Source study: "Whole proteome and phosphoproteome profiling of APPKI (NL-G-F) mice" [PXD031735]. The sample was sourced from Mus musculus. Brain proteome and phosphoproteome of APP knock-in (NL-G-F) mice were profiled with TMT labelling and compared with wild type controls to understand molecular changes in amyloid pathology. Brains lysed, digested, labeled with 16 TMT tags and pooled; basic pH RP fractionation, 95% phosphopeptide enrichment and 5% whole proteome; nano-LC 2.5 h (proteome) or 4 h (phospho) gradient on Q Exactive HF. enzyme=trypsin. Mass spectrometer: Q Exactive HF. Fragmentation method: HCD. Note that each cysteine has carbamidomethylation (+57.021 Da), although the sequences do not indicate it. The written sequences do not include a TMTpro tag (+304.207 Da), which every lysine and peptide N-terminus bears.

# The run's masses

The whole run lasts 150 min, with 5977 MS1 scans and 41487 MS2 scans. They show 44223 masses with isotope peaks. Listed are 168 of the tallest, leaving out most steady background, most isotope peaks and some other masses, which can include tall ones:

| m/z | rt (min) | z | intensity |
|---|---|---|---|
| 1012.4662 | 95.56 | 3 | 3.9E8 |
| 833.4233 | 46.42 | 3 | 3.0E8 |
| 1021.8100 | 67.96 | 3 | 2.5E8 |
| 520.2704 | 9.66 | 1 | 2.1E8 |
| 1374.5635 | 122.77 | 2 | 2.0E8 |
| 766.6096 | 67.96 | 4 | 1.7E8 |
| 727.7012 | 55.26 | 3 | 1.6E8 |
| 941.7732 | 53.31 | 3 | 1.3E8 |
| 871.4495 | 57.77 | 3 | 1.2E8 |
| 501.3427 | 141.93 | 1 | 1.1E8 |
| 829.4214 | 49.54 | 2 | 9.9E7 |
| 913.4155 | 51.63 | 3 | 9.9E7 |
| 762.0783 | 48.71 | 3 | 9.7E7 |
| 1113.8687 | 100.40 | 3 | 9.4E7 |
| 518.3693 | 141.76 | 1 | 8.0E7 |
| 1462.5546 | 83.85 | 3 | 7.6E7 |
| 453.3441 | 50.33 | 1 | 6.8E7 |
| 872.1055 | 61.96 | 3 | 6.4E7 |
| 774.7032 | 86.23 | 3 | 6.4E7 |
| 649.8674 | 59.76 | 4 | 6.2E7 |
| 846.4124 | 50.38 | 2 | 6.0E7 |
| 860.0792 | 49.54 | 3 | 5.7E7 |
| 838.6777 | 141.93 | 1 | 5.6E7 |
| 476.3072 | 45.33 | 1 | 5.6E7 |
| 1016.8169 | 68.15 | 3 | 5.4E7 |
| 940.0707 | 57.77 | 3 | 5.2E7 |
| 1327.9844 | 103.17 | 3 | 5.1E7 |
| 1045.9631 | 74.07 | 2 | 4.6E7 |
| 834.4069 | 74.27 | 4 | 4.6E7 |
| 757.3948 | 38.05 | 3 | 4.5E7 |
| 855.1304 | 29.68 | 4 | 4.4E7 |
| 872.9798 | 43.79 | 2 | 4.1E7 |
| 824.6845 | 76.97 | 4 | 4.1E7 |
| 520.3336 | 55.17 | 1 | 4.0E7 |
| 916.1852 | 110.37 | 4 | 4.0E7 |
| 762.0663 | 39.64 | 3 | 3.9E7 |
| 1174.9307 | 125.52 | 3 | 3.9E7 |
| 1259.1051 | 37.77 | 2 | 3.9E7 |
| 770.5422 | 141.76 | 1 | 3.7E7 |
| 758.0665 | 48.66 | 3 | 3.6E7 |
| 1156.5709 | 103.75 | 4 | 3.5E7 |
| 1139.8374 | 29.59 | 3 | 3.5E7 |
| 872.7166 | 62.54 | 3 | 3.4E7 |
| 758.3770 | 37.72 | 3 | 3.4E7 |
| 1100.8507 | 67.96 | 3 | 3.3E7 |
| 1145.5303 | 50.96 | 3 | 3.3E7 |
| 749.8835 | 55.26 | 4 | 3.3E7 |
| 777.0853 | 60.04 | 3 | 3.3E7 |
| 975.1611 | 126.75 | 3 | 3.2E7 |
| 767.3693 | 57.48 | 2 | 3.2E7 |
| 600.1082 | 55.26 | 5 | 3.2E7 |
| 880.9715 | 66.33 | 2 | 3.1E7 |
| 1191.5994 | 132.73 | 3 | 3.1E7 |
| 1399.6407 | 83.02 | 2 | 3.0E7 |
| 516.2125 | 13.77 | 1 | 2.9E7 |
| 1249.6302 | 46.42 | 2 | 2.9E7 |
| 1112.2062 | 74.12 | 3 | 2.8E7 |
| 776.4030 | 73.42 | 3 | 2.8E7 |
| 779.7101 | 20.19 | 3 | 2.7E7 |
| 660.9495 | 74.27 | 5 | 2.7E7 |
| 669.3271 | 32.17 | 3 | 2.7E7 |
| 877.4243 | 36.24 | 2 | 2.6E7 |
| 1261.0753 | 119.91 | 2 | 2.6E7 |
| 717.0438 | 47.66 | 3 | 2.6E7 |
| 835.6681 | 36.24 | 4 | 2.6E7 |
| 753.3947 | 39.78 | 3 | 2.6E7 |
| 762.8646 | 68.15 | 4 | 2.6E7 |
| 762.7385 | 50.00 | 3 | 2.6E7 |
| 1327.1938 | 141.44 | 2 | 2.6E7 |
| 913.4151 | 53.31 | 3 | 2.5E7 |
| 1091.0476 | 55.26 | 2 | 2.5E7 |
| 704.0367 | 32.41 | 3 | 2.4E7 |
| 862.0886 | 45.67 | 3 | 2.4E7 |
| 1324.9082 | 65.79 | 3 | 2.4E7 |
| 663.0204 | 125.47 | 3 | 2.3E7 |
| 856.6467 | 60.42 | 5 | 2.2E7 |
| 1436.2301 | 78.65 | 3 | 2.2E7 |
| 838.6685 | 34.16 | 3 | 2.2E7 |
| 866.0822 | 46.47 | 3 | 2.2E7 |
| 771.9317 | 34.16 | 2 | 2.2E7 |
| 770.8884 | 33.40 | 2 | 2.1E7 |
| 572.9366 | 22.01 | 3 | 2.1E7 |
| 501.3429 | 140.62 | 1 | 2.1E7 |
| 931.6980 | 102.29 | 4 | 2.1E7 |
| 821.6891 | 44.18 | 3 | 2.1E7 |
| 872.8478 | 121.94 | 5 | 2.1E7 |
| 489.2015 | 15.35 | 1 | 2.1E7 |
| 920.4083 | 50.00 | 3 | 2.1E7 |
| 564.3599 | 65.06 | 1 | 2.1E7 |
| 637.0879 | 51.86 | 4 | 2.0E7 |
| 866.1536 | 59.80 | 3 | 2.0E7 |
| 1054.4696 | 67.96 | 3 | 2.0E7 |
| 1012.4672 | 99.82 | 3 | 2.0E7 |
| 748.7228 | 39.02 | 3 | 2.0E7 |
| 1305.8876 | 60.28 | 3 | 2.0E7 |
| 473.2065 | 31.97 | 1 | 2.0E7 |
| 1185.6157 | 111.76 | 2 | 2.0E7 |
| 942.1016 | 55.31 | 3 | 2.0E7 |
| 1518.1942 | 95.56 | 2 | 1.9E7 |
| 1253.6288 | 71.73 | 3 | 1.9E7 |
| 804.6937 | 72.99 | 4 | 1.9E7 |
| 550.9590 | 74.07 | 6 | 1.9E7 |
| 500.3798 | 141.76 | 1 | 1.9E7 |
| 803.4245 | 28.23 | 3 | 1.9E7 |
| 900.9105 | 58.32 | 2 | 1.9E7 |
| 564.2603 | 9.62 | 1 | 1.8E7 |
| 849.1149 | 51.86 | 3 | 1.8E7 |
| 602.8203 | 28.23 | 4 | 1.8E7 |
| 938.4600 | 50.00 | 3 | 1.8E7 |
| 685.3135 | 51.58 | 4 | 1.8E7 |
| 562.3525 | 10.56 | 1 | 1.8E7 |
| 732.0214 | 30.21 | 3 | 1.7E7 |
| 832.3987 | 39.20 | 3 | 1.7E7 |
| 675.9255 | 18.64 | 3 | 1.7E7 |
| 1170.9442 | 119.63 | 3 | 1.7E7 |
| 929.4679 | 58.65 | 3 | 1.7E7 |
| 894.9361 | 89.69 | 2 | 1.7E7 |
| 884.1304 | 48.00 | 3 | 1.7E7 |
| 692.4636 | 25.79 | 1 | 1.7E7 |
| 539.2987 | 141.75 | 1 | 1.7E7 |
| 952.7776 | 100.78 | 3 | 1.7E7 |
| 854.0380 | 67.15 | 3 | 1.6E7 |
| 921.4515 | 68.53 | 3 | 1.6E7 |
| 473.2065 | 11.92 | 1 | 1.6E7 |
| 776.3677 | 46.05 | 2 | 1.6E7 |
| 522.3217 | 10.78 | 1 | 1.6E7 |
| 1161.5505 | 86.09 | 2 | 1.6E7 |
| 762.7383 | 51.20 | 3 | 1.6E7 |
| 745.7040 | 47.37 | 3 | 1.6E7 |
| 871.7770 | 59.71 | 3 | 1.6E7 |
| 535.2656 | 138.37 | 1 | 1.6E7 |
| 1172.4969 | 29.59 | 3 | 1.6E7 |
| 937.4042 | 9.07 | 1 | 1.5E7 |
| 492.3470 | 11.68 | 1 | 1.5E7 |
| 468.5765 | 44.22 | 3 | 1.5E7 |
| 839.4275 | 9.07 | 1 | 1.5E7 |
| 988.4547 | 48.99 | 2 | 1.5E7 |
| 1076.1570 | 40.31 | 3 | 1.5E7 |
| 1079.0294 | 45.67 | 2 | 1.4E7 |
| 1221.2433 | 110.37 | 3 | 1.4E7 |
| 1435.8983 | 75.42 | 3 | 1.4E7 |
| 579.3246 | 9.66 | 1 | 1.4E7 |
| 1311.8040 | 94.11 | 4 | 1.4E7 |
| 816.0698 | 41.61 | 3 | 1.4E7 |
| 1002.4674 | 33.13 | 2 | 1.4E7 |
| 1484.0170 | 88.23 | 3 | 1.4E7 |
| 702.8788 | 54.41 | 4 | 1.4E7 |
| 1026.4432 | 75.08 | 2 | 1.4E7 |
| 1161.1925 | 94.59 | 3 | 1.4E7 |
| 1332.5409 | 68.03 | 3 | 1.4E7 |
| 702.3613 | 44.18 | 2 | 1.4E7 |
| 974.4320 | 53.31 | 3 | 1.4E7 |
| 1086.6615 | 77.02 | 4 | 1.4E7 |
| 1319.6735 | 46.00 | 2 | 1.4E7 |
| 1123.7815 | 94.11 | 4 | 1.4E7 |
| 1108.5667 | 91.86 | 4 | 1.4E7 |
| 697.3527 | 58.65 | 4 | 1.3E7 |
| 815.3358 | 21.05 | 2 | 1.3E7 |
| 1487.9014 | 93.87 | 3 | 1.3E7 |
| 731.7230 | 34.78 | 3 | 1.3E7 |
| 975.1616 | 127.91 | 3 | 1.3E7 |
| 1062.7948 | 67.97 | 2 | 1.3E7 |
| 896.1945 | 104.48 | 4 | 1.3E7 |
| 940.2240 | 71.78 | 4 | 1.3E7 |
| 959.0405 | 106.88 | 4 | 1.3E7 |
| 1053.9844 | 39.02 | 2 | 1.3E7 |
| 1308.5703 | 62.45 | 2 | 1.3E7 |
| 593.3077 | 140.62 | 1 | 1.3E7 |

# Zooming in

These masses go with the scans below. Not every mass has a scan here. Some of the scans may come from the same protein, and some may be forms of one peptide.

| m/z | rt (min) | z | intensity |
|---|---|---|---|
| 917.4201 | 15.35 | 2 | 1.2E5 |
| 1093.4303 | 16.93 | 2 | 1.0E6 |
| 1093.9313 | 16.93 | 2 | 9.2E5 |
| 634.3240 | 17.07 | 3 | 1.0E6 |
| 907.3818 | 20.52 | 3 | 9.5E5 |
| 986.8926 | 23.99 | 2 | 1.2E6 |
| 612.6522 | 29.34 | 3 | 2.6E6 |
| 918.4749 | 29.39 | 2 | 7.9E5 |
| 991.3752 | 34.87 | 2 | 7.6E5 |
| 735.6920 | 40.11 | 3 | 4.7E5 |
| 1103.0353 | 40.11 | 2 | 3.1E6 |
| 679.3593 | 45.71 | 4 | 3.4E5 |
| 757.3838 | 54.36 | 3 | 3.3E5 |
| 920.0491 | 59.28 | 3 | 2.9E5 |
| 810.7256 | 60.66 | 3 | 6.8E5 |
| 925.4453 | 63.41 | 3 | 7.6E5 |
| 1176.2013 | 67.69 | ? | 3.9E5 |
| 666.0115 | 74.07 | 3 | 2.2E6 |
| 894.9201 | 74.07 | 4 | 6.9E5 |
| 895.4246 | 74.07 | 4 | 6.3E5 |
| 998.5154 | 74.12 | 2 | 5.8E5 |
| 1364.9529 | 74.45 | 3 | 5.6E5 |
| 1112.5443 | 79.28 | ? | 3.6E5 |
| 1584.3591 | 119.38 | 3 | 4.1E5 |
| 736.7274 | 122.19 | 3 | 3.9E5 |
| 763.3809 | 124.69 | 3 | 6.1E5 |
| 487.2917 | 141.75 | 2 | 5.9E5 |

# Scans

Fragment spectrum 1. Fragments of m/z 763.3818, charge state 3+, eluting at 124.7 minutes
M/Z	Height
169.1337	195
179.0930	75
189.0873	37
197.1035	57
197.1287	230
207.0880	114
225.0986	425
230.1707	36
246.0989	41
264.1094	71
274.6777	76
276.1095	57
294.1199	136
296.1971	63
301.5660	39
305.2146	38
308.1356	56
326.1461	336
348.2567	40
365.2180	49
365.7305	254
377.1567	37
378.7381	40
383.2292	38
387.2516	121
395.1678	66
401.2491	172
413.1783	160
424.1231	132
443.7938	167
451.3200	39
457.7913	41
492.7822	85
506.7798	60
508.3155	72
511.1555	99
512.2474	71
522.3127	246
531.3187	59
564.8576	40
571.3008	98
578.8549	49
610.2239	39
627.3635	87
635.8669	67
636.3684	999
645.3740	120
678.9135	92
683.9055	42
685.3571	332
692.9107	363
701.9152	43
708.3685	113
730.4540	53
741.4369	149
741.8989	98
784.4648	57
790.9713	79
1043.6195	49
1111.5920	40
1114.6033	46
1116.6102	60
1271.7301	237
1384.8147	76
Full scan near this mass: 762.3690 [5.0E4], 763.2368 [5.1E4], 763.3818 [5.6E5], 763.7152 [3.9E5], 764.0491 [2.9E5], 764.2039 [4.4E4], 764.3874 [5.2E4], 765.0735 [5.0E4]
Assignments:
- y3 +HS(+79.97)T, 424.12
- y4 +S, 511.16
- y5 +V, 610.22
- b2^2+ +SR, 274.68
- b6^2+, 506.78
- b7^2+ +E, 571.30
- b9^2+ +ID, 685.36
- b10^2+ +I, 741.90
- y2-H3PO4, 189.09
- y3-H3PO4, 326.15
- y4-H3PO4, 413.18
- y5-H3PO4, 512.25
- y7-H3PO4, 708.37
- b2-NH3, 531.32
- b4-H3PO4, 730.45
- b4-H3PO4^2+, 365.73
- b5-H3PO4^2+, 401.25
- b6-H3PO4^2+, 457.79
- b7-H3PO4, 1043.62
- b7-H3PO4^2+, 522.31
- b8-H3PO4^2+, 578.85
- b9-H3PO4, 1271.73
- b9-H3PO4^2+, 636.37
- b10-H3PO4, 1384.81
- b10-H3PO4^2+, 692.91
- b11-H3PO4^2+, 741.44
- b12-H3PO4^2+, 790.97
- int(PV-CO), 169.13
- int(SH-CO), 197.10
- int(PV), 197.13
- int(SH-H2O), 207.09
- int(SH), 225.10
- int(PVV), 296.20
- int(PVVS), 383.23
- whole tag, 305.21
Peptide call: SRLS(+79.97)AIEIDIPVVSHS(+79.97)T
Posterior probability: 70%
Next best: SRLS(+79.97)AIEIDIPVVSHST(+79.97) 20%; SRLS(+79.97)AIEIDIPVVS(+79.97)HST 5%

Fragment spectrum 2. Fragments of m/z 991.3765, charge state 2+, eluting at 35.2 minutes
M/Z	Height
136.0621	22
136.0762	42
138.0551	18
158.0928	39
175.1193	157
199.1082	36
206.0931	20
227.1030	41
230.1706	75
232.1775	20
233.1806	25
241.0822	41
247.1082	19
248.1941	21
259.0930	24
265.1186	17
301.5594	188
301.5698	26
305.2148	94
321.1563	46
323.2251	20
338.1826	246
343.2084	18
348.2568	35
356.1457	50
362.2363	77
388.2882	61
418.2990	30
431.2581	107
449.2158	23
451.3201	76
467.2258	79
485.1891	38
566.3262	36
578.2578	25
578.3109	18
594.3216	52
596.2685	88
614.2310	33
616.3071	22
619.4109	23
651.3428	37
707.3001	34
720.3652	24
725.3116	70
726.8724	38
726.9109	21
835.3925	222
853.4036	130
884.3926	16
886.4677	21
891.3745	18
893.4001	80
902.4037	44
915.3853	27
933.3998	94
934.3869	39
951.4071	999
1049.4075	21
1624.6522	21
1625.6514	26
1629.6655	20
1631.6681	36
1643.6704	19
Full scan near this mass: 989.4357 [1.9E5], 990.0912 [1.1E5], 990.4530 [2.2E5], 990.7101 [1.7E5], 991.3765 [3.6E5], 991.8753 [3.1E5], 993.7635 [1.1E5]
Assignments:
- y1 +R, 175.12
- y2 +Y, 338.18
- y3 +E, 467.23
- y4 +E, 596.27
- y5 +E, 725.31
- y7 +PE, 951.41
- b1 +G, 362.24
- y1-NH3, 158.09
- y2-NH3, 321.16
- y3-H2O, 449.22
- y4-H2O, 578.26
- y5-H2O, 707.30
- y7-H2O, 933.40
- y7-NH3, 934.39
- y8-NH3, 1049.41
- b2-H3PO4, 431.26
- b3-H3PO4, 594.32
- b4-H3PO4, 651.34
- int(PE-CO), 199.11
- int(PE), 227.10
- int(EE-H2O), 241.08
- int(EE), 259.09
- int(PEE), 356.15
- int(PEEE), 485.19
- int(PEEEE), 614.23
- immonium Y, 136.08
- whole tag, 305.21
Peptide call: GS(+79.97)YGS(+79.97)DPEEEEYR
Posterior probability: 99%

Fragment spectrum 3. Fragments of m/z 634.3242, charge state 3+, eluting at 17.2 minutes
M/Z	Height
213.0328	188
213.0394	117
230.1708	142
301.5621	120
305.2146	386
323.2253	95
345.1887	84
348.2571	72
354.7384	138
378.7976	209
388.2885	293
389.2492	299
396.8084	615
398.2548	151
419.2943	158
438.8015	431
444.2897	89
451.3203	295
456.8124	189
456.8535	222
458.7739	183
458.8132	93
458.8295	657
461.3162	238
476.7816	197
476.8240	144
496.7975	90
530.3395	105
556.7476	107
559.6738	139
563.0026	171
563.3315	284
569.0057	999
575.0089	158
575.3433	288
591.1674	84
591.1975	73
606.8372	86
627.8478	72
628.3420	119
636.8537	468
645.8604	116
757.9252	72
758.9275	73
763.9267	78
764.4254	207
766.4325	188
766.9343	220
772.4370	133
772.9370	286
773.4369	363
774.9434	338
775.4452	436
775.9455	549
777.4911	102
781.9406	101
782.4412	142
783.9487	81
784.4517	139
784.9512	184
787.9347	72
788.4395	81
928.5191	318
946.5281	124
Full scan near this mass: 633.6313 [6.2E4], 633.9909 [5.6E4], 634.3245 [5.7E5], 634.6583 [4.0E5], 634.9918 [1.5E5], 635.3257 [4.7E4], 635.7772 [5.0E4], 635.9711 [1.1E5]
Assignments:
- y1 +K, 451.32
- y3^2+ +TR, 354.74
- b1 +R, 461.32
- y4-H3PO4, 777.49
- y4-H3PO4^2+, 389.25
- b2-H3PO4, 530.34
- b6-H3PO4, 928.52
- whole tag, 305.21
Peptide call: RS(+79.97)PSVDS(+79.97)TRK
Posterior probability: 15%
Next best: RS(+79.97)PSVDST(+79.97)RK 10%

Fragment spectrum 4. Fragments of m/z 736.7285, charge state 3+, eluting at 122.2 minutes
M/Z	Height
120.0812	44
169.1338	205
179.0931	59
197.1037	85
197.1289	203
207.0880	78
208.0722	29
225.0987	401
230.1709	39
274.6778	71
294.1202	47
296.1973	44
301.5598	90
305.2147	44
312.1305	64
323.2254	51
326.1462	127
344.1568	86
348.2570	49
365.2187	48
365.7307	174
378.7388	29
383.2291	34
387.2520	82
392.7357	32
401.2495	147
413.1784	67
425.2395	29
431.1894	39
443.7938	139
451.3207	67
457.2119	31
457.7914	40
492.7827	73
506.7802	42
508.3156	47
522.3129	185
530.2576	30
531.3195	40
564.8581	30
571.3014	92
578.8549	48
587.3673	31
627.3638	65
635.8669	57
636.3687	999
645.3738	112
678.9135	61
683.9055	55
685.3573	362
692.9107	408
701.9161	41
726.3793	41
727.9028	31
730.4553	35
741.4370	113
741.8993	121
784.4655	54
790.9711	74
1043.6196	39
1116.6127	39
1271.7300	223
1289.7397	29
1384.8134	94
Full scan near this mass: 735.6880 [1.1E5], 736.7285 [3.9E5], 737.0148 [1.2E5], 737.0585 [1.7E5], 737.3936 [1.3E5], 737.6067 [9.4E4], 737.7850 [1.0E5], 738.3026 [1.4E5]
Assignments:
- y3 +HST, 344.16
- y4 +S, 431.19
- y5 +V, 530.26
- y7 +PV, 726.38
- b2^2+ +SR, 274.68
- b6^2+, 506.78
- b7^2+ +E, 571.30
- b9^2+ +ID, 685.36
- b10^2+ +I, 741.90
- y3-H2O, 326.15
- y4-H2O, 413.18
- b2-NH3, 531.32
- b4-H3PO4, 730.46
- b4-H3PO4^2+, 365.73
- b5-H3PO4^2+, 401.25
- b6-H3PO4^2+, 457.79
- b7-H3PO4, 1043.62
- b7-H3PO4^2+, 522.31
- b8-H3PO4^2+, 578.85
- b9-H3PO4, 1271.73
- b9-H3PO4^2+, 636.37
- b10-H3PO4, 1384.81
- b10-H3PO4^2+, 692.91
- b11-H3PO4^2+, 741.44
- b12-H3PO4^2+, 790.97
- int(PV-CO), 169.13
- int(SH-CO), 197.10
- int(PV), 197.13
- int(SH-H2O), 207.09
- int(SH), 225.10
- int(SHS-H2O), 294.12
- int(PVV), 296.20
- int(SHS), 312.13
- int(PVVS), 383.23
- int(DIPV), 425.24
- whole tag, 305.21
Peptide call: SRLS(+79.97)AIEIDIPVVSHST
Posterior probability: 98%

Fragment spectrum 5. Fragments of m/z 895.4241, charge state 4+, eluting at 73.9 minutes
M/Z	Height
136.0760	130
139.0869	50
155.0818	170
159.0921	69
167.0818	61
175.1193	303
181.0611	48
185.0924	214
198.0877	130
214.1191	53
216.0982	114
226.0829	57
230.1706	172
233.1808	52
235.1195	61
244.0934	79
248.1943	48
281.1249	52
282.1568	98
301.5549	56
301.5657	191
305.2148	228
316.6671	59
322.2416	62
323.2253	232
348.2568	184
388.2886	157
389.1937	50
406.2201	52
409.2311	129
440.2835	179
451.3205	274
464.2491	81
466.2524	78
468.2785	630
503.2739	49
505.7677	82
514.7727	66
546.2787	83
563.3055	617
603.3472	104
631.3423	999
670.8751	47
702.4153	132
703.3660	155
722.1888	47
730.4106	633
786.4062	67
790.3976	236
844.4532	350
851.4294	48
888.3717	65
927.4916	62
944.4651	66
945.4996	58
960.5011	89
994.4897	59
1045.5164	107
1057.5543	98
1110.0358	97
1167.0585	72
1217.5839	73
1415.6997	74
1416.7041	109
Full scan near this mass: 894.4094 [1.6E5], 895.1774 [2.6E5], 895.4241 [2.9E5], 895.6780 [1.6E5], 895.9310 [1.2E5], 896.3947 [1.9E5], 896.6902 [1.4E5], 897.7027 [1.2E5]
Assignments:
- y1 +R, 175.12
- y3 +PH, 409.23
- y4 +G, 466.25
- y5 +P, 563.31
- y5^2+, 282.16
- y8 +SAS(+79.97), 888.37
- b1 +Y, 468.28
- b2 +Y, 631.34
- b3 +V, 730.41
- b4 +N, 844.45
- b5 +T, 945.50
- y5-NH3, 546.28
- y6-H3PO4^2+, 316.67
- y7-H3PO4, 703.37
- y8-H3PO4, 790.40
- y10-H3PO4, 960.50
- y11-H3PO4, 1057.55
- y15-H3PO4, 1415.70
- y16-H3PO4^2+, 786.41
- y19-H3PO4^2+, 994.49
- b5-H2O, 927.49
- a1, 440.28
- a2, 603.35
- a3, 702.42
- int(PG), 155.08
- int(PS-H2O), 167.08
- int(PS), 185.09
- int(NT-H2O), 198.09
- int(VN), 214.12
- int(NT), 216.10
- int(NE-H2O), 226.08
- int(PH), 235.12
- int(NE), 244.09
- int(PGPH), 389.19
- immonium Y, 136.08
- immonium W, 159.09
- whole tag, 305.21
- y15-H3PO4 13C, 1416.70
Peptide call: YYVNTTTNETTWERPSSSPGISAS(+79.97)PGPHR via the M+2 peak
Posterior probability: 99%

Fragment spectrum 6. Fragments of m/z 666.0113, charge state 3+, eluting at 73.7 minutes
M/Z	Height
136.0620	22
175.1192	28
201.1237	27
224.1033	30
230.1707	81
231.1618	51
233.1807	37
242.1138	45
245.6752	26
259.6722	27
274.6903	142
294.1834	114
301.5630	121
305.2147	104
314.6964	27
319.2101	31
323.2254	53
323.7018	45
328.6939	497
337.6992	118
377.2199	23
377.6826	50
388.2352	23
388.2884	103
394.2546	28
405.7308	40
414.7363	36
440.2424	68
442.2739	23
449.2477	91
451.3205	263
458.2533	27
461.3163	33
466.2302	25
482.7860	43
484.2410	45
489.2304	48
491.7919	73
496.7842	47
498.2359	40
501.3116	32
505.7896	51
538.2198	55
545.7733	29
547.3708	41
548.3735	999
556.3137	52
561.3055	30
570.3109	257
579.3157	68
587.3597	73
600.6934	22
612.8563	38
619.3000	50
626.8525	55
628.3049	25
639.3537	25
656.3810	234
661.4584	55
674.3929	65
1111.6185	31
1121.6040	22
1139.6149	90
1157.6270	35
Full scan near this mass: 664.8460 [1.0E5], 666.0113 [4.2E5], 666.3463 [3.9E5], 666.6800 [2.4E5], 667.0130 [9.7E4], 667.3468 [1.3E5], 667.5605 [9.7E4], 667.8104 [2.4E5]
Assignments:
- y1 +K, 451.32
- y2 +P, 548.37
- y2^2+, 274.69
- y3 +I, 661.46
- b1 +R, 461.32
- b1^2+, 231.16
- b2^2+ +G, 259.67
- b2-NH3, 501.31
- b3-H3PO4, 587.36
- b3-H3PO4^2+, 294.18
- b4-H3PO4, 674.39
- b4-H3PO4^2+, 337.70
- b4-H2O^2+, 377.68
- b6-H3PO4^2+, 414.74
- b7-H3PO4^2+, 498.24
- b7-H2O^2+, 538.22
- b9-H3PO4^2+, 619.30
- int(SPG-H2O), 224.10
- int(SPG), 242.11
- whole tag, 305.21
Peptide call: RGS(+79.97)SPGS(+79.97)LEIPK
Posterior probability: 85%
Next best: RGSS(+79.97)PGS(+79.97)LEIPK 10%

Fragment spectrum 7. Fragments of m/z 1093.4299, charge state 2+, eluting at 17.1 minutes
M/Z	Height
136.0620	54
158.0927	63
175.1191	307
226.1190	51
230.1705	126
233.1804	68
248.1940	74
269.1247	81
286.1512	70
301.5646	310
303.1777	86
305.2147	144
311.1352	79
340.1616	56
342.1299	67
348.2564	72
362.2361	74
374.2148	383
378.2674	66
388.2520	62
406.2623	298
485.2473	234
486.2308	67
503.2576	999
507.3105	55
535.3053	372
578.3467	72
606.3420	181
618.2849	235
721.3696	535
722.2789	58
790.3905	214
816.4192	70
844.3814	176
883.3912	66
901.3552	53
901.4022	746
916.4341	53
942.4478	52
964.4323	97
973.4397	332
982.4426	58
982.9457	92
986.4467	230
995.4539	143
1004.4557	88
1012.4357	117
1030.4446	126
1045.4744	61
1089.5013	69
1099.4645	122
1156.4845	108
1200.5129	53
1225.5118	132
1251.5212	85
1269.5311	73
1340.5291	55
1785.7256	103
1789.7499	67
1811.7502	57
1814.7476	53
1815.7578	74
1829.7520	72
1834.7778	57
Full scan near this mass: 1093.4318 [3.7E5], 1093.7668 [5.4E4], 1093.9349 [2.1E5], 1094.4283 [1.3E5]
Assignments:
- y1 +R, 175.12
- y2 +Q, 303.18
- y3 +A, 374.21
- y4 +E, 503.26
- y5 +D, 618.28
- y7 +PE, 844.38
- y8 +G, 901.40
- y9 +E, 1030.44
- b1 +T, 406.26
- b2 +E, 535.31
- b3 +A, 606.34
- b4 +D, 721.37
- y1-NH3, 158.09
- y2-NH3, 286.15
- y4-H2O, 485.25
- y4-NH3, 486.23
- y8-H2O, 883.39
- y9-H2O, 1012.44
- y10-H3PO4, 1099.46
- y11-H3PO4, 1200.51
- b5-H3PO4, 790.39
- a1, 378.27
- a2, 507.31
- a3, 578.35
- int(PED), 342.13
- whole tag, 305.21
Peptide call: TEADS(+79.97)TS(+79.97)EGPEDEAQR
Posterior probability: 95%

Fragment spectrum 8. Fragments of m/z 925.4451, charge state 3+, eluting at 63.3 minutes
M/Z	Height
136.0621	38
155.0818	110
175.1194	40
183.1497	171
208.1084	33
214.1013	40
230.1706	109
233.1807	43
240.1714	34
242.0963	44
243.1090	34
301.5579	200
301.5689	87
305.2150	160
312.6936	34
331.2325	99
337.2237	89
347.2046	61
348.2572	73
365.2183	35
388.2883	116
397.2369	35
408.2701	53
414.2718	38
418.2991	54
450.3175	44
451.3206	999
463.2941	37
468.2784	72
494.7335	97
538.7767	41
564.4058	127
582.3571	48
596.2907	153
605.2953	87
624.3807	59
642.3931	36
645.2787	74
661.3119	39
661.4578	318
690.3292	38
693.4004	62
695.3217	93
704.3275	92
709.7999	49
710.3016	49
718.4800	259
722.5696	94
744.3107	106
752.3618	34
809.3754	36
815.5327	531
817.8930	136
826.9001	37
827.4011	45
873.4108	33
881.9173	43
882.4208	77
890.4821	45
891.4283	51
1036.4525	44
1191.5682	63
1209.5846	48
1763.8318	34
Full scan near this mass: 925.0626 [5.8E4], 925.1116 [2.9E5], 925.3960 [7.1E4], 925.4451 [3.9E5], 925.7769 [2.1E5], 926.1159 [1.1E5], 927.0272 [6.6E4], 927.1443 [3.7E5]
Assignments:
- y1 +K, 451.32
- y2 +I, 564.41
- y3 +P, 661.46
- y3^2+, 331.23
- y4 +G, 718.48
- y5 +P, 815.53
- y5^2+, 408.27
- b1 +Y, 468.28
- b2 +R, 624.38
- b2^2+, 312.69
- b3-H3PO4, 693.40
- b3-H3PO4^2+, 347.20
- b5-H3PO4^2+, 494.73
- b8-H3PO4^2+, 645.28
- b9-H3PO4^2+, 709.80
- int(PG), 155.08
- int(NQ), 243.11
- int(PGPI), 365.22
- whole tag, 305.22
- b9-H3PO4^2+ 13C, 710.30
Peptide call: YRS(+79.97)QS(+79.97)GEDESLNQPGPIK via the M+1 peak
Posterior probability: 90%

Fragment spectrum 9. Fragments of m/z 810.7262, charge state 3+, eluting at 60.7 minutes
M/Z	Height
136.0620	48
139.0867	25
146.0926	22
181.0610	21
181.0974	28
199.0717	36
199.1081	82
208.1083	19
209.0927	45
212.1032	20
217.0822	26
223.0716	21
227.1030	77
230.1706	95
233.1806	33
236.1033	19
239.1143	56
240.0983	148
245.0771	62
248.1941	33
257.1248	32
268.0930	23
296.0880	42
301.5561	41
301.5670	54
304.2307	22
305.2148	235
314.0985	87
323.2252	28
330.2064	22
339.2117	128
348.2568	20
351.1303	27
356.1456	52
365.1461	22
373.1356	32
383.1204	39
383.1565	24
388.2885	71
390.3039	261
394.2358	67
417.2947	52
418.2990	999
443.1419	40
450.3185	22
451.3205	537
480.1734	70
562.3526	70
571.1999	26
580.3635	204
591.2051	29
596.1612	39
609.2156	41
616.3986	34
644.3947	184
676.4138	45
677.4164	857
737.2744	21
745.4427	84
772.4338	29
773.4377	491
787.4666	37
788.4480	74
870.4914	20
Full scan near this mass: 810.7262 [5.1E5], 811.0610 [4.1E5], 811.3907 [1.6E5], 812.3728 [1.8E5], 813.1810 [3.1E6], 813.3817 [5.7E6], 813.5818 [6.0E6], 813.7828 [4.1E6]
Assignments:
- y1 +K, 451.32
- y2 +E, 580.36
- y3 +P, 677.42
- y3^2+, 339.21
- b1 +L, 418.30
- b3 +PE, 644.39
- b4 +E, 773.44
- b5 +P, 870.49
- y2-H2O, 562.35
- y3-H2O^2+, 330.21
- y4-H2O, 787.47
- y4-NH3, 788.45
- y4-H2O^2+, 394.24
- a1, 390.30
- a3, 616.40
- a4, 745.44
- int(PE-CO), 199.11
- int(PE-H2O), 209.09
- int(ED-CO), 217.08
- int(PE), 227.10
- int(ED), 245.08
- int(QQ), 257.12
- int(PEE), 356.15
- int(DEQ), 373.14
- int(PSS(+79.97)ED), 596.16
- whole tag, 305.21
Peptide call: LPEEPSS(+79.97)EDEQQPEK
Posterior probability: 55%
Next best: LPEEPS(+79.97)SEDEQQPEK 45%

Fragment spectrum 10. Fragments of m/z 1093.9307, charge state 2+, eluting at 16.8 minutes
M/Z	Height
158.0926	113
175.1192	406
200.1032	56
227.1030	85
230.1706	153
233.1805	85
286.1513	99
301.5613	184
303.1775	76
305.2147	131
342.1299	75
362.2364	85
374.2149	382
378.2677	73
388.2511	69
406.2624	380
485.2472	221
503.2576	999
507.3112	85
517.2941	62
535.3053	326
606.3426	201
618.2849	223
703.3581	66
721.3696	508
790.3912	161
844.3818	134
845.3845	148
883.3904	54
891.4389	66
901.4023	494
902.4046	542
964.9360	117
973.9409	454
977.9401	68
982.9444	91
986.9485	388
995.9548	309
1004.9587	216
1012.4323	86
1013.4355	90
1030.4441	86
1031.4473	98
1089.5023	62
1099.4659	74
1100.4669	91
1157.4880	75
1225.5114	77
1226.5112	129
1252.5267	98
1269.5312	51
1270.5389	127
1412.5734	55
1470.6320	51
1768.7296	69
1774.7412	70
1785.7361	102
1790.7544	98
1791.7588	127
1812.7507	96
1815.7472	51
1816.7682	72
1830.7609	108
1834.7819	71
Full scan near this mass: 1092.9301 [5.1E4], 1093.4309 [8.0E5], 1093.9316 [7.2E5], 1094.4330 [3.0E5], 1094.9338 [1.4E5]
Assignments:
- y1 +R, 175.12
- y2 +Q, 303.18
- y3 +A, 374.21
- y4 +E, 503.26
- y5 +D, 618.28
- y7 +PE, 844.38
- y8 +G, 901.40
- y9 +E, 1030.44
- b1 +T, 406.26
- b2 +E, 535.31
- b3 +A, 606.34
- b4 +D, 721.37
- y1-NH3, 158.09
- y2-NH3, 286.15
- y4-H2O, 485.25
- y8-H2O, 883.39
- y9-H2O, 1012.43
- y10-H3PO4, 1099.47
- b2-H2O, 517.29
- b4-H2O, 703.36
- b5-H3PO4, 790.39
- b6-H3PO4, 891.44
- a1, 378.27
- a2, 507.31
- int(AQ), 200.10
- int(PE), 227.10
- int(PED), 342.13
- whole tag, 305.21
- y7 13C, 845.38
- y8 13C, 902.40
- y9-H2O 13C, 1013.44
- y9 13C, 1031.45
- y10-H3PO4 13C, 1100.47
Peptide call: TEADS(+79.97)TS(+79.97)EGPEDEAQR via the M+1 peak
Posterior probability: 80%
Next best: TEADST(+79.97)S(+79.97)EGPEDEAQR via the M+1 peak 20%

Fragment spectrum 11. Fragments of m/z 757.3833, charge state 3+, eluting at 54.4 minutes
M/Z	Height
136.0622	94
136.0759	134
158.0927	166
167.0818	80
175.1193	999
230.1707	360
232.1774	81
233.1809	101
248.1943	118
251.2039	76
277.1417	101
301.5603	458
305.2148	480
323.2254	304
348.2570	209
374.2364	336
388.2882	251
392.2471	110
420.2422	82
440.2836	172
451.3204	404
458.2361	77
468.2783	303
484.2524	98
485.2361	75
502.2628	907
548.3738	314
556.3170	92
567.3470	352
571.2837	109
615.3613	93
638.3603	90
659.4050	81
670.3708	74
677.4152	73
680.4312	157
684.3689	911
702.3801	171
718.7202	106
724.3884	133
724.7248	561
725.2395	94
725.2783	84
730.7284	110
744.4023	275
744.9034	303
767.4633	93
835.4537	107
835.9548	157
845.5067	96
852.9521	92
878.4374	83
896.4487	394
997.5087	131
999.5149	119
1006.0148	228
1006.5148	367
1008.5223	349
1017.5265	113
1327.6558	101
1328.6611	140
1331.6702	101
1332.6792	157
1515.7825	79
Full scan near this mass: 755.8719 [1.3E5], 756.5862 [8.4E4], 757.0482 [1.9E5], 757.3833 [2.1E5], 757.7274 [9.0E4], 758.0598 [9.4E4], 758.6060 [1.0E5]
Assignments:
- y1 +R, 175.12
- y4 +PTE, 502.26
- b1 +Y, 468.28
- b2 +V, 567.35
- b3 +L, 680.43
- b4 +S, 767.46
- b8^2+, 638.36
- b10^2+ +PD, 744.40
- y1-NH3, 158.09
- y4-H2O, 484.25
- y4-NH3, 485.24
- y5-H3PO4, 571.28
- y6-H3PO4, 684.37
- y8-H3PO4, 896.45
- b12-H3PO4^2+, 835.45
- a1, 440.28
- precursor-H3PO4^3+, 724.39
- immonium Y, 136.08
- whole tag, 305.21
- precursor-H3PO4^3+ 13C, 724.72
- b10^2+ 13C, 744.90
- b12-H3PO4^2+ 13C, 835.95
Peptide call: YVLSSQHRPDIS(+79.97)PTER via the M+1 peak
Posterior probability: 99%

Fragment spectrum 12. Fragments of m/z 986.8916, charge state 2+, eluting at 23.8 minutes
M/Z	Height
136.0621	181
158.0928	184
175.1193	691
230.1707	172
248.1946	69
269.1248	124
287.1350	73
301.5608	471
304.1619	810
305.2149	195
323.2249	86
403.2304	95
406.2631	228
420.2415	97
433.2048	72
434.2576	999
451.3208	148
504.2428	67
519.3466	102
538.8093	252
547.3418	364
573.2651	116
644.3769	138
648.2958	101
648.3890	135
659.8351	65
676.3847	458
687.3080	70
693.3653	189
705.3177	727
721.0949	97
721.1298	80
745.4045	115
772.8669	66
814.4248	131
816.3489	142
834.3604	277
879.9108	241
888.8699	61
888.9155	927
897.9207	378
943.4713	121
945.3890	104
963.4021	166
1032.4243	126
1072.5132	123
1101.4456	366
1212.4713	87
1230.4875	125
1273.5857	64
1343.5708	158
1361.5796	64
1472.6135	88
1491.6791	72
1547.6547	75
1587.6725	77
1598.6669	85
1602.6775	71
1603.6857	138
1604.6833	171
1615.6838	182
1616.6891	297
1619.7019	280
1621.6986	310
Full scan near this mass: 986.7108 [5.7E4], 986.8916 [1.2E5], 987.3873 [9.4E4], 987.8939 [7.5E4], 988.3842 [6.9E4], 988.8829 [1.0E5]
Assignments:
- y1 +R, 175.12
- y2 +E, 304.16
- y3 +E, 433.20
- y4 +A, 504.24
- y6 +GS, 648.30
- y7 +G, 705.32
- y8 +E, 834.36
- y9 +E, 963.40
- b1 +E, 434.26
- b2 +L, 547.34
- b3 +E, 676.38
- y1-NH3, 158.09
- y2-NH3, 287.14
- y5-H2O, 573.27
- y7-H2O, 687.31
- y8-H2O, 816.35
- y9-H2O, 945.39
- y10-H3PO4, 1032.42
- b4-H3PO4, 745.40
- a1, 406.26
- a2, 519.35
- a3, 648.39
- whole tag, 305.21
Peptide call: ELES(+79.97)S(+79.97)EEGGSAEER
Posterior probability: 99%

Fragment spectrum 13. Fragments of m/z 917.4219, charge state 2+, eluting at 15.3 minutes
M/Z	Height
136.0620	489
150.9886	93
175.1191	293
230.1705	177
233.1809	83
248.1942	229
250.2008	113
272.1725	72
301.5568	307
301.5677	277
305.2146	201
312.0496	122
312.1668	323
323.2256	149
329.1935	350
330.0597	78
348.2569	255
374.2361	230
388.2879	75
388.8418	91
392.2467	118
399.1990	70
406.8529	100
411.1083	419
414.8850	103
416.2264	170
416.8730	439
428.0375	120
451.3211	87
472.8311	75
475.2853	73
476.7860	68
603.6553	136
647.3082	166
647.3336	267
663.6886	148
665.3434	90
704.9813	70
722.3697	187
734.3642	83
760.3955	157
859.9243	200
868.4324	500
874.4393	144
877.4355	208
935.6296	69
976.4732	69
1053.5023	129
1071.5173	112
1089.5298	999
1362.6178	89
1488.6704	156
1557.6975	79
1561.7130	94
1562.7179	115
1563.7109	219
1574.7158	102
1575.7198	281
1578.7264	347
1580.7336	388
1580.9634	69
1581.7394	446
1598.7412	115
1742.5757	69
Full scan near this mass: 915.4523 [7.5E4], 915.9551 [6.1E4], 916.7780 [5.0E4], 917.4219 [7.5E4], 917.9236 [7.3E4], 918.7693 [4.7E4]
Assignments:
- y1 +R, 175.12
- y3 +PG, 329.19
- y4 +S, 416.23
- y7 +GSS, 647.31
- y8 +L, 760.40
- y9 +N, 874.44
- y11 +SQ, 1089.53
- y14 +TGD, 1362.62
- y3-NH3, 312.17
- y4-NH3, 399.20
- y11-H2O, 1071.52
- b2-H3PO4, 475.29
- b4-H3PO4, 647.33
- b5-H3PO4, 734.36
- b7-H3PO4, 976.47
- precursor-H3PO4^2+, 868.43
- whole tag, 305.21
Peptide call: S(+79.97)TGDSQNLGSSSPGR
Posterior probability: 60%
Next best: ST(+79.97)GDSQNLGSSSPGR 35%

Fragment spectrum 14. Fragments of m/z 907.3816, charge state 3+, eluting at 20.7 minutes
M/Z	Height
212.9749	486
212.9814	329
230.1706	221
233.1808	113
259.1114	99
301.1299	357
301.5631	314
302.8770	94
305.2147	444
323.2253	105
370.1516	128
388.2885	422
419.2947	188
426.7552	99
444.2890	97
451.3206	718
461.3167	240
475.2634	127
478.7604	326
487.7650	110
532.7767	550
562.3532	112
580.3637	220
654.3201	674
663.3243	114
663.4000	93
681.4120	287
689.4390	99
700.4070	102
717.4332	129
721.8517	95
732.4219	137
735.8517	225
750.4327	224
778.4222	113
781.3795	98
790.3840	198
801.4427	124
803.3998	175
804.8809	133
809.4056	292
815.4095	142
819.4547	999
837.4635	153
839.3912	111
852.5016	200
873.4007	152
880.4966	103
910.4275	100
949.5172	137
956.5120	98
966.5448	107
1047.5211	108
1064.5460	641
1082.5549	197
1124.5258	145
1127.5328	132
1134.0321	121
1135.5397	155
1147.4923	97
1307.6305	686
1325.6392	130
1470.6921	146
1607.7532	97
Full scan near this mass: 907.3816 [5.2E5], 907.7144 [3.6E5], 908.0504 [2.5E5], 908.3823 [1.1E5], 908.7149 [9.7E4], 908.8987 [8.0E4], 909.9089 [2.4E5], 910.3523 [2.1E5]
Assignments:
- y1 +K, 451.32
- y2 +E, 580.36
- y3 +T, 681.41
- b1 +R, 461.32
- b3 +QQ, 717.43
- b4 +Y, 880.50
- y2-H2O, 562.35
- y3-H2O, 663.40
- y4-H3PO4, 750.43
- b3-NH3, 700.41
- b5-H3PO4, 949.52
- b5-H3PO4^2+, 475.26
- b6-H3PO4, 1064.55
- b6-H3PO4^2+, 532.78
- b8-H3PO4, 1307.63
- b8-H3PO4^2+, 654.32
- b9-H3PO4, 1470.69
- b9-H3PO4^2+, 735.85
- b10-H3PO4, 1607.75
- a3, 689.44
- a4, 852.50
- whole tag, 305.21
Peptide call: RQQYS(+79.97)DQDYHS(+79.97)S(+79.97)TEK
Posterior probability: 65%
Next best: RQQYS(+79.97)DQDY(+79.97)HSS(+79.97)TEK 25%

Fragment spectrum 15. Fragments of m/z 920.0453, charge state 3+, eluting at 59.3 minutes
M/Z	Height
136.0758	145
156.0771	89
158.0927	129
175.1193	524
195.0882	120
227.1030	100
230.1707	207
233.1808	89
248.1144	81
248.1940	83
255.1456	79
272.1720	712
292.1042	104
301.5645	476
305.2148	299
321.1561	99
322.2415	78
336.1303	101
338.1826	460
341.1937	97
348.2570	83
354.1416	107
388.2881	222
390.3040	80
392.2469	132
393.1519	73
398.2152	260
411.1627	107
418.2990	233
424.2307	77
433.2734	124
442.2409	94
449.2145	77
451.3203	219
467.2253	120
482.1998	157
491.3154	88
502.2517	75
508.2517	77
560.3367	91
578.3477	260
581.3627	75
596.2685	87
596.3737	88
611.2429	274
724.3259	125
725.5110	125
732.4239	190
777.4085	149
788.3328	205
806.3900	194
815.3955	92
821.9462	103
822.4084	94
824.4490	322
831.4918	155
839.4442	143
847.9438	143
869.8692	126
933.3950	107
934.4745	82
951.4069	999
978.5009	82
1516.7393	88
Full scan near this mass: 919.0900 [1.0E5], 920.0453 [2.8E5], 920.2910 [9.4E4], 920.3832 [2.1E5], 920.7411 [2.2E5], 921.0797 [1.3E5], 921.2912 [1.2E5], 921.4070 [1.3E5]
Assignments:
- y1 +R, 175.12
- y2 +Y, 338.18
- y3 +E, 467.23
- y4 +E, 596.27
- y7 +PEE, 951.41
- b1 +L, 418.30
- b2 +Y, 581.36
- b4 +QD, 824.45
- y1-NH3, 158.09
- y2-NH3, 321.16
- y3-H2O, 449.21
- y7-H2O, 933.40
- a1, 390.30
- immonium Y, 136.08
- whole tag, 305.21
Peptide call: LYQDTRGSY(+79.97)GS(+79.97)DPEEEEYR
Posterior probability: 25%
Next best: LYQDT(+79.97)RGSYGS(+79.97)DPEEEEYR 20%; LYQDT(+79.97)RGSY(+79.97)GSDPEEEEYR 15%; LYQDTRGS(+79.97)YGS(+79.97)DPEEEEYR 10%

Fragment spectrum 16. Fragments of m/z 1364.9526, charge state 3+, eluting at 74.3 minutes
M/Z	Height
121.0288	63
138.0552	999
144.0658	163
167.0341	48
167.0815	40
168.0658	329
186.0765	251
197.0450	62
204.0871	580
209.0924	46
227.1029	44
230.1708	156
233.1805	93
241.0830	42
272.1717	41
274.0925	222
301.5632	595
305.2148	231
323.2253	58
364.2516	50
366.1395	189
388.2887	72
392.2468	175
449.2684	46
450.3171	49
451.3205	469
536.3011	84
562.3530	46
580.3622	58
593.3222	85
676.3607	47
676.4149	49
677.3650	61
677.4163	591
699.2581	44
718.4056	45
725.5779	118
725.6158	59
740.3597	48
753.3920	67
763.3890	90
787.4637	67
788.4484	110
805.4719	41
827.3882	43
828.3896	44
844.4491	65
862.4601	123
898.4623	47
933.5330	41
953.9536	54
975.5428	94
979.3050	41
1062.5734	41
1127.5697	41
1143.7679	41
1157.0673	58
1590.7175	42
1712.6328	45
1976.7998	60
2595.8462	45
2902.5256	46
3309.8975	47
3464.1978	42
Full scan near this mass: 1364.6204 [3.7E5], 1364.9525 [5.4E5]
Assignments:
- y1 +K, 451.32
- y2 +E, 580.36
- y3 +P, 677.42
- y4 +Q, 805.47
- y5 +Q, 933.53
- y6 +E, 1062.57
- b1 +S, 392.25
- b2 +G, 449.27
- b3 +S, 536.30
- b4 +G, 593.32
- b5 +M(+15.99), 740.36
- b6 +S, 827.39
- y2-H2O, 562.35
- y4-H2O, 787.46
- y4-NH3, 788.45
- b5-CH4SO, 676.36
- b6-CH4SO, 763.39
- b7-CH4SO, 862.46
- b8-CH4SO, 975.54
- a1, 364.25
- whole tag, 305.21
- b5-CH4SO 13C, 677.37
- b6 13C, 828.39
Peptide call: SGSGM(+15.99)SVIS(+79.97)SSSVDQRLPEEPSS(+79.97)EDEQQPEK via the M+2 peak
Posterior probability: 10%
Next best: SGSGM(+15.99)SVIS(+79.97)S(+79.97)SSVDQRLPEEPSSEDEQQPEK via the M+2 peak 5%; SGSGM(+15.99)SVIS(+79.97)SSSVDQRLPEEPS(+79.97)SEDEQQPEK via the M+2 peak 5%; SGSGM(+15.99)SVIS(+79.97)SS(+79.97)SVDQRLPEEPSSEDEQQPEK via the M+2 peak 5%

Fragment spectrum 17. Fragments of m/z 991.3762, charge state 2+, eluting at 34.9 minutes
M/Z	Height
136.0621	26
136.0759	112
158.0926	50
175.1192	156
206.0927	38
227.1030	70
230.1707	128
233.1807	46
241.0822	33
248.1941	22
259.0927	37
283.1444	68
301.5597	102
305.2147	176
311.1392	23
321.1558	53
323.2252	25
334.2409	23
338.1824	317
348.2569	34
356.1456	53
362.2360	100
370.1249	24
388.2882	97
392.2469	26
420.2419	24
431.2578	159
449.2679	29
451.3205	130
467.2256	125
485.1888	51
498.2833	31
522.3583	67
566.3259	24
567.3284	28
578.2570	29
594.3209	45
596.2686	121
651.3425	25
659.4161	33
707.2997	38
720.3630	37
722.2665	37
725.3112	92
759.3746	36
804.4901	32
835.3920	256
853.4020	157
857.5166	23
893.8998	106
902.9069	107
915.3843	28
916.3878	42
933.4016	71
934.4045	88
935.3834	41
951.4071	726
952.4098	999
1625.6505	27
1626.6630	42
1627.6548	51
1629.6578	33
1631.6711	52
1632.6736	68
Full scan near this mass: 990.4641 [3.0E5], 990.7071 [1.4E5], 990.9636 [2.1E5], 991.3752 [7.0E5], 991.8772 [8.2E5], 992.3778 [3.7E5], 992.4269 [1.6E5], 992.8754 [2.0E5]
The same precursor as scan 2 and at about the same time. Shared peaks include scan 2's b1, y1, y2, y3, y4, y5 and y7.
Assignments:
- y1 +R, 175.12
- y2 +Y, 338.18
- y3 +E, 467.23
- y4 +E, 596.27
- y5 +E, 725.31
- y7 +PE, 951.41
- b1 +G, 362.24
- y1-NH3, 158.09
- y2-NH3, 321.16
- y4-H2O, 578.26
- y5-H2O, 707.30
- y7-H2O, 933.40
- b2-H3PO4, 431.26
- b3-H3PO4, 594.32
- b4-H3PO4, 651.34
- a1, 334.24
- int(PEE), 356.15
- int(PEEE), 485.19
- immonium Y, 136.08
- whole tag, 305.21
Peptide call: GS(+79.97)YGS(+79.97)DPEEEEYR
Posterior probability: 98%

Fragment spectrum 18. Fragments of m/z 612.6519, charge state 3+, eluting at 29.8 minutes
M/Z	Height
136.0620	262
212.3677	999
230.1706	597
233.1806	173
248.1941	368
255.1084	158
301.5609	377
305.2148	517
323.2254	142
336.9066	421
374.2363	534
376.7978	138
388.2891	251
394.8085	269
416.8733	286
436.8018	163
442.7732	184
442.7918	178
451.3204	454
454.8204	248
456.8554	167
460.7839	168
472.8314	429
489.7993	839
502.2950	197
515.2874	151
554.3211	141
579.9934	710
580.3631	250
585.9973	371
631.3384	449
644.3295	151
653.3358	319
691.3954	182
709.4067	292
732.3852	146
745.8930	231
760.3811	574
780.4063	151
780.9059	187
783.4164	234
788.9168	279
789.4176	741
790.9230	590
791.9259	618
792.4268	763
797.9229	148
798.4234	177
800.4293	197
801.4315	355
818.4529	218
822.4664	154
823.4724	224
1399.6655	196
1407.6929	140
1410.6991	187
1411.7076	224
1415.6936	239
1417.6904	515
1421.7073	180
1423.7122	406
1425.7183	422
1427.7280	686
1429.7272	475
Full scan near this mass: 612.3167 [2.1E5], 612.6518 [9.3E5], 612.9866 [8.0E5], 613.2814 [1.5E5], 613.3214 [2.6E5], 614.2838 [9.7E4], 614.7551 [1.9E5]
Assignments:
- y1 +K, 451.32
- y2 +E, 580.36
- y3 +E, 709.41
- y5^2+ +LR, 489.80
- y6^2+ +E, 554.32
- y3-H2O, 691.40
- b2-H3PO4, 502.30
- b3-H3PO4, 631.34
- b4-H3PO4, 760.38
- b6-H3PO4^2+, 515.29
- b8-H3PO4^2+, 644.33
- precursor-H3PO4^3+, 579.99
- whole tag, 305.21
Peptide call: S(+79.97)QEELREEK
Posterior probability: 99%

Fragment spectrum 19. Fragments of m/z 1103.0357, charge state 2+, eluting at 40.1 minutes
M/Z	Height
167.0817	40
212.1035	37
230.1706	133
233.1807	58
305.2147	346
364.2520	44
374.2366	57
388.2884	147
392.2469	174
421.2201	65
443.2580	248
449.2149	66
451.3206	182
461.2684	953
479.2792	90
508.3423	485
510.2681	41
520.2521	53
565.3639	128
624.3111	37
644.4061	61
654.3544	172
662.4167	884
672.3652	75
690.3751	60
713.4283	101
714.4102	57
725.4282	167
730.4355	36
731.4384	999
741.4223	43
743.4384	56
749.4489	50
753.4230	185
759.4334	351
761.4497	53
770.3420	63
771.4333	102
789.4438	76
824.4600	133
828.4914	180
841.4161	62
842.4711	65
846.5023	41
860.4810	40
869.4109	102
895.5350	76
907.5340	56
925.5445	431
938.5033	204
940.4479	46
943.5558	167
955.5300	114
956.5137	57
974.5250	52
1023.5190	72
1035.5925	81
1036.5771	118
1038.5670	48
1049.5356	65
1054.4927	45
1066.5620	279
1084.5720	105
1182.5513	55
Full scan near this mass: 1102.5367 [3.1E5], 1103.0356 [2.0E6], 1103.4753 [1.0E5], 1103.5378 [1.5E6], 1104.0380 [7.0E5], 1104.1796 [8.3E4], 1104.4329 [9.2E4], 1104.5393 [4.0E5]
Assignments:
- y1 +K, 451.32
- y2 +G, 508.34
- y3 +G, 565.36
- y4 +P, 662.42
- y7 +PPS(+79.97), 1023.52
- b1 +S, 392.25
- b4 +S(+79.97)PN, 770.34
- b5 +V, 869.41
- b6 +A, 940.45
- b7 +N, 1054.49
- b8 +Q, 1182.55
- y4-H2O, 644.41
- y5-H3PO4, 731.44
- y6-H3PO4, 828.49
- y7-H3PO4, 925.54
- y9-H2O^2+, 624.31
- b2-H3PO4, 461.27
- b4-H3PO4, 672.37
- b5-H3PO4, 771.43
- b6-H3PO4, 842.47
- b7-H3PO4, 956.51
- b8-H3PO4, 1084.57
- a1, 364.25
- a5, 841.42
- int(PN), 212.10
- whole tag, 305.21
Peptide call: SS(+79.97)PNVANQPPS(+79.97)PGGK
Posterior probability: 98%

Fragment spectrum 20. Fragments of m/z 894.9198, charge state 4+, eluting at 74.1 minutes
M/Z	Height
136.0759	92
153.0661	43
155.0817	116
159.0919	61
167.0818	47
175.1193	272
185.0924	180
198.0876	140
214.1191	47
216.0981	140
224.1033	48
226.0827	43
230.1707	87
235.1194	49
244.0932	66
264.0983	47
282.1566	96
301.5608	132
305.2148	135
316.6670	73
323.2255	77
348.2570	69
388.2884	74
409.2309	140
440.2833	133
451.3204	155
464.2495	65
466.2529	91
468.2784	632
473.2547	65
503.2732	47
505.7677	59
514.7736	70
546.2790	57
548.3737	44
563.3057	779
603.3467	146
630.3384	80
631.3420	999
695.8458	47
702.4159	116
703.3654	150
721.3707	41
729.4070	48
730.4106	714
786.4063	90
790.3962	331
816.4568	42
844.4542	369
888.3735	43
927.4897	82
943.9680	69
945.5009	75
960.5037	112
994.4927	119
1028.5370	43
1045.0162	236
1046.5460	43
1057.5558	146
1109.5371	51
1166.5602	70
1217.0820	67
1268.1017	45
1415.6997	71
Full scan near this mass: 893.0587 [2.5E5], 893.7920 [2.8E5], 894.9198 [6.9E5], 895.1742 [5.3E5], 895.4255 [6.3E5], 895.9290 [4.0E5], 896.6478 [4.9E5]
Assignments:
- y1 +R, 175.12
- y3 +PH, 409.23
- y4 +G, 466.25
- y5 +P, 563.31
- y5^2+, 282.16
- y8 +SAS(+79.97), 888.37
- b1 +Y, 468.28
- b2 +Y, 631.34
- b3 +V, 730.41
- b4 +N, 844.45
- b5 +T, 945.50
- b6 +T, 1046.55
- y5-NH3, 546.28
- y6-H3PO4^2+, 316.67
- y7-H3PO4, 703.37
- y8-H3PO4, 790.40
- y10-H3PO4, 960.50
- y11-H3PO4, 1057.56
- y15-H3PO4, 1415.70
- y16-H3PO4^2+, 786.41
- y18-H3PO4^2+, 943.97
- y19-H3PO4^2+, 994.49
- y20-H3PO4^2+, 1045.02
- y21-H3PO4^2+, 1109.54
- y22-H3PO4^2+, 1166.56
- y23-H3PO4^2+, 1217.08
- b5-H2O, 927.49
- b6-H2O, 1028.54
- a1, 440.28
- a2, 603.35
- a3, 702.42
- a4, 816.46
- int(PG), 155.08
- int(PS-H2O), 167.08
- int(PS), 185.09
- int(NT-H2O), 198.09
- int(VN), 214.12
- int(NT), 216.10
- int(NE-H2O), 226.08
- int(PH), 235.12
- int(NE), 244.09
- immonium Y, 136.08
- immonium W, 159.09
- whole tag, 305.21
Peptide call: YYVNTTTNETTWERPSSSPGISAS(+79.97)PGPHR
Posterior probability: 85%

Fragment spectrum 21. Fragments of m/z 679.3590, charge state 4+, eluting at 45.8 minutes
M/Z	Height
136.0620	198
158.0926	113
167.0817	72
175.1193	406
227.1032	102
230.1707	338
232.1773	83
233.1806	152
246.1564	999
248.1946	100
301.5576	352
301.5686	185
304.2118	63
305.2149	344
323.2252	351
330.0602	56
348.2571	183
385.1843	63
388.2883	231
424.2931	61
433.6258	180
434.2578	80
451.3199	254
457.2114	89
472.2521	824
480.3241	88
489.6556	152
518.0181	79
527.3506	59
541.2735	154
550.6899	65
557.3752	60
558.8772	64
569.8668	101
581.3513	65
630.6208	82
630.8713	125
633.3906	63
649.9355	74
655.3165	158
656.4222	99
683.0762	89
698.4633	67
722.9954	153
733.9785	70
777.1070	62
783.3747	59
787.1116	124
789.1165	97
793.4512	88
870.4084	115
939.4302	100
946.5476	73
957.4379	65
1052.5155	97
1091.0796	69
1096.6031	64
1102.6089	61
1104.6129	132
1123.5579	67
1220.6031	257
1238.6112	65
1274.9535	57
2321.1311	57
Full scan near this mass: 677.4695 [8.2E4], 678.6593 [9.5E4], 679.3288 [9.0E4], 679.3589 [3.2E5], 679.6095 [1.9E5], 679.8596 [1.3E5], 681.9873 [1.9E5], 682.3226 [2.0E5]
Assignments:
- y1 +R, 175.12
- y2 +A, 246.16
- y4 +PE, 472.25
- b3^2+ +KKE, 649.94
- b3^3+, 433.63
- b4^2+ +P, 698.46
- b5^2+ +A, 733.98
- b5^3+, 489.66
- b6^3+ +I, 527.35
- y1-NH3, 158.09
- y5-H3PO4, 541.27
- y6-H3PO4, 655.32
- y7-H3PO4, 783.37
- y8-H3PO4, 870.41
- whole tag, 305.21
Peptide call: KKEPAIS(+79.97)SQNS(+79.97)PEAR
Posterior probability: 95%

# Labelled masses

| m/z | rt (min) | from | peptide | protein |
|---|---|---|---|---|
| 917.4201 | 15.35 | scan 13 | S(+79.97)TGDSQNLGSSSPGR (site uncertain) | Gas7 |
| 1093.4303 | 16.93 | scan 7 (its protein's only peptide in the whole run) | TEADS(+79.97)TS(+79.97)EGPEDEAQR | Inf2 (rests on one peptide) |
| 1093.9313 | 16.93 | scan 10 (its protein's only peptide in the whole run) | TEADS(+79.97)TS(+79.97)EGPEDEAQR via the M+1 peak (site uncertain) | Inf2 (rests on one peptide) |
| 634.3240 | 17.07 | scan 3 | RS(+79.97)PSVDS(+79.97)TRK (only a guess) | Arvcf, if the peptide is right |
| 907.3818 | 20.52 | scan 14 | RQQYS(+79.97)DQDYHS(+79.97)S(+79.97)TEK (site uncertain) | Tjp2 |
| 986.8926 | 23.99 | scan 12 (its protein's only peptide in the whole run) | ELES(+79.97)S(+79.97)EEGGSAEER | Protein Njmu-R1 (Q9CYI0) (rests on one peptide) |
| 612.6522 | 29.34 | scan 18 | S(+79.97)QEELREEK | Afdn |
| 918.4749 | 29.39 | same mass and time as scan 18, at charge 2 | S(+79.97)QEELREEK | Afdn |
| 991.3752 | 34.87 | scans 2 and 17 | GS(+79.97)YGS(+79.97)DPEEEEYR | Tjp2 |
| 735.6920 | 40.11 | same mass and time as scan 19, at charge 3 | SS(+79.97)PNVANQPPS(+79.97)PGGK | Afdn |
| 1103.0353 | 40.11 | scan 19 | SS(+79.97)PNVANQPPS(+79.97)PGGK | Afdn |
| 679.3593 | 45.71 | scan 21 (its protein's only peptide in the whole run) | KKEPAIS(+79.97)SQNS(+79.97)PEAR | Tcea1 (rests on one peptide) |
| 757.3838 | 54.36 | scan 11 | YVLSSQHRPDIS(+79.97)PTER via the M+1 peak | Afdn |
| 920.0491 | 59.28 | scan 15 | LYQDTRGSY(+79.97)GS(+79.97)DPEEEEYR (only a guess) | Tjp2, if the peptide is right |
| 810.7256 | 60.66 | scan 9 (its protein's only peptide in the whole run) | LPEEPSS(+79.97)EDEQQPEK (site uncertain) | Itsn1 (rests on one peptide) |
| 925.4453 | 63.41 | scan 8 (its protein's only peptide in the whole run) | YRS(+79.97)QS(+79.97)GEDESLNQPGPIK via the M+1 peak | Pex1 (rests on one peptide) |
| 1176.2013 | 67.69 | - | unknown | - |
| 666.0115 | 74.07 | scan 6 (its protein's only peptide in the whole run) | RGS(+79.97)SPGS(+79.97)LEIPK (site uncertain) | Ralgapa1 (rests on one peptide) |
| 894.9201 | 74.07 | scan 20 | YYVNTTTNETTWERPSSSPGISAS(+79.97)PGPHR | Gas7 |
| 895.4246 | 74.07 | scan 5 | YYVNTTTNETTWERPSSSPGISAS(+79.97)PGPHR via the M+2 peak | Gas7 |
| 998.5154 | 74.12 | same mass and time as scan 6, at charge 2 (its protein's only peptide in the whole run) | RGS(+79.97)SPGS(+79.97)LEIPK (site uncertain) | Ralgapa1 (rests on one peptide) |
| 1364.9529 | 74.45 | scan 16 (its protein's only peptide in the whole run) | SGSGM(+15.99)SVIS(+79.97)SSSVDQRLPEEPSS(+79.97)EDEQQPEK via the M+2 peak (only a guess) | Itsn1, if the peptide is right (rests on one peptide) |
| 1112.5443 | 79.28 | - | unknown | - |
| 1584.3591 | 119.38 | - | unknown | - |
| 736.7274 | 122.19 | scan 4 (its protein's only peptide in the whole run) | SRLS(+79.97)AIEIDIPVVSHST | Cldn12 (rests on one peptide) |
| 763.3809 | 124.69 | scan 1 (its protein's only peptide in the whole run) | SRLS(+79.97)AIEIDIPVVSHS(+79.97)T (site uncertain) | Cldn12 (rests on one peptide) |
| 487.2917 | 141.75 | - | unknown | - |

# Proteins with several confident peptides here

- Scans 2, 14 and 17: 2 peptides of Tight junction protein 2 (Tjp2, Q9Z0U1). These scans cover residues 400-414 and 1132-1144 of its 1167 residues. Scan 15 may belong here too.
- Scans 5, 13 and 20: 2 peptides of Growth arrest-specific protein 7 (Gas7, F6QB26). These scans cover residues 94-122 and 152-166 of its 476 residues.
- Scans 11, 18 and 19: 3 peptides of Afadin (Afdn, Q9QZQ1). These scans cover residues 644-659, 1172-1186 and 1275-1283 of its 1820 residues.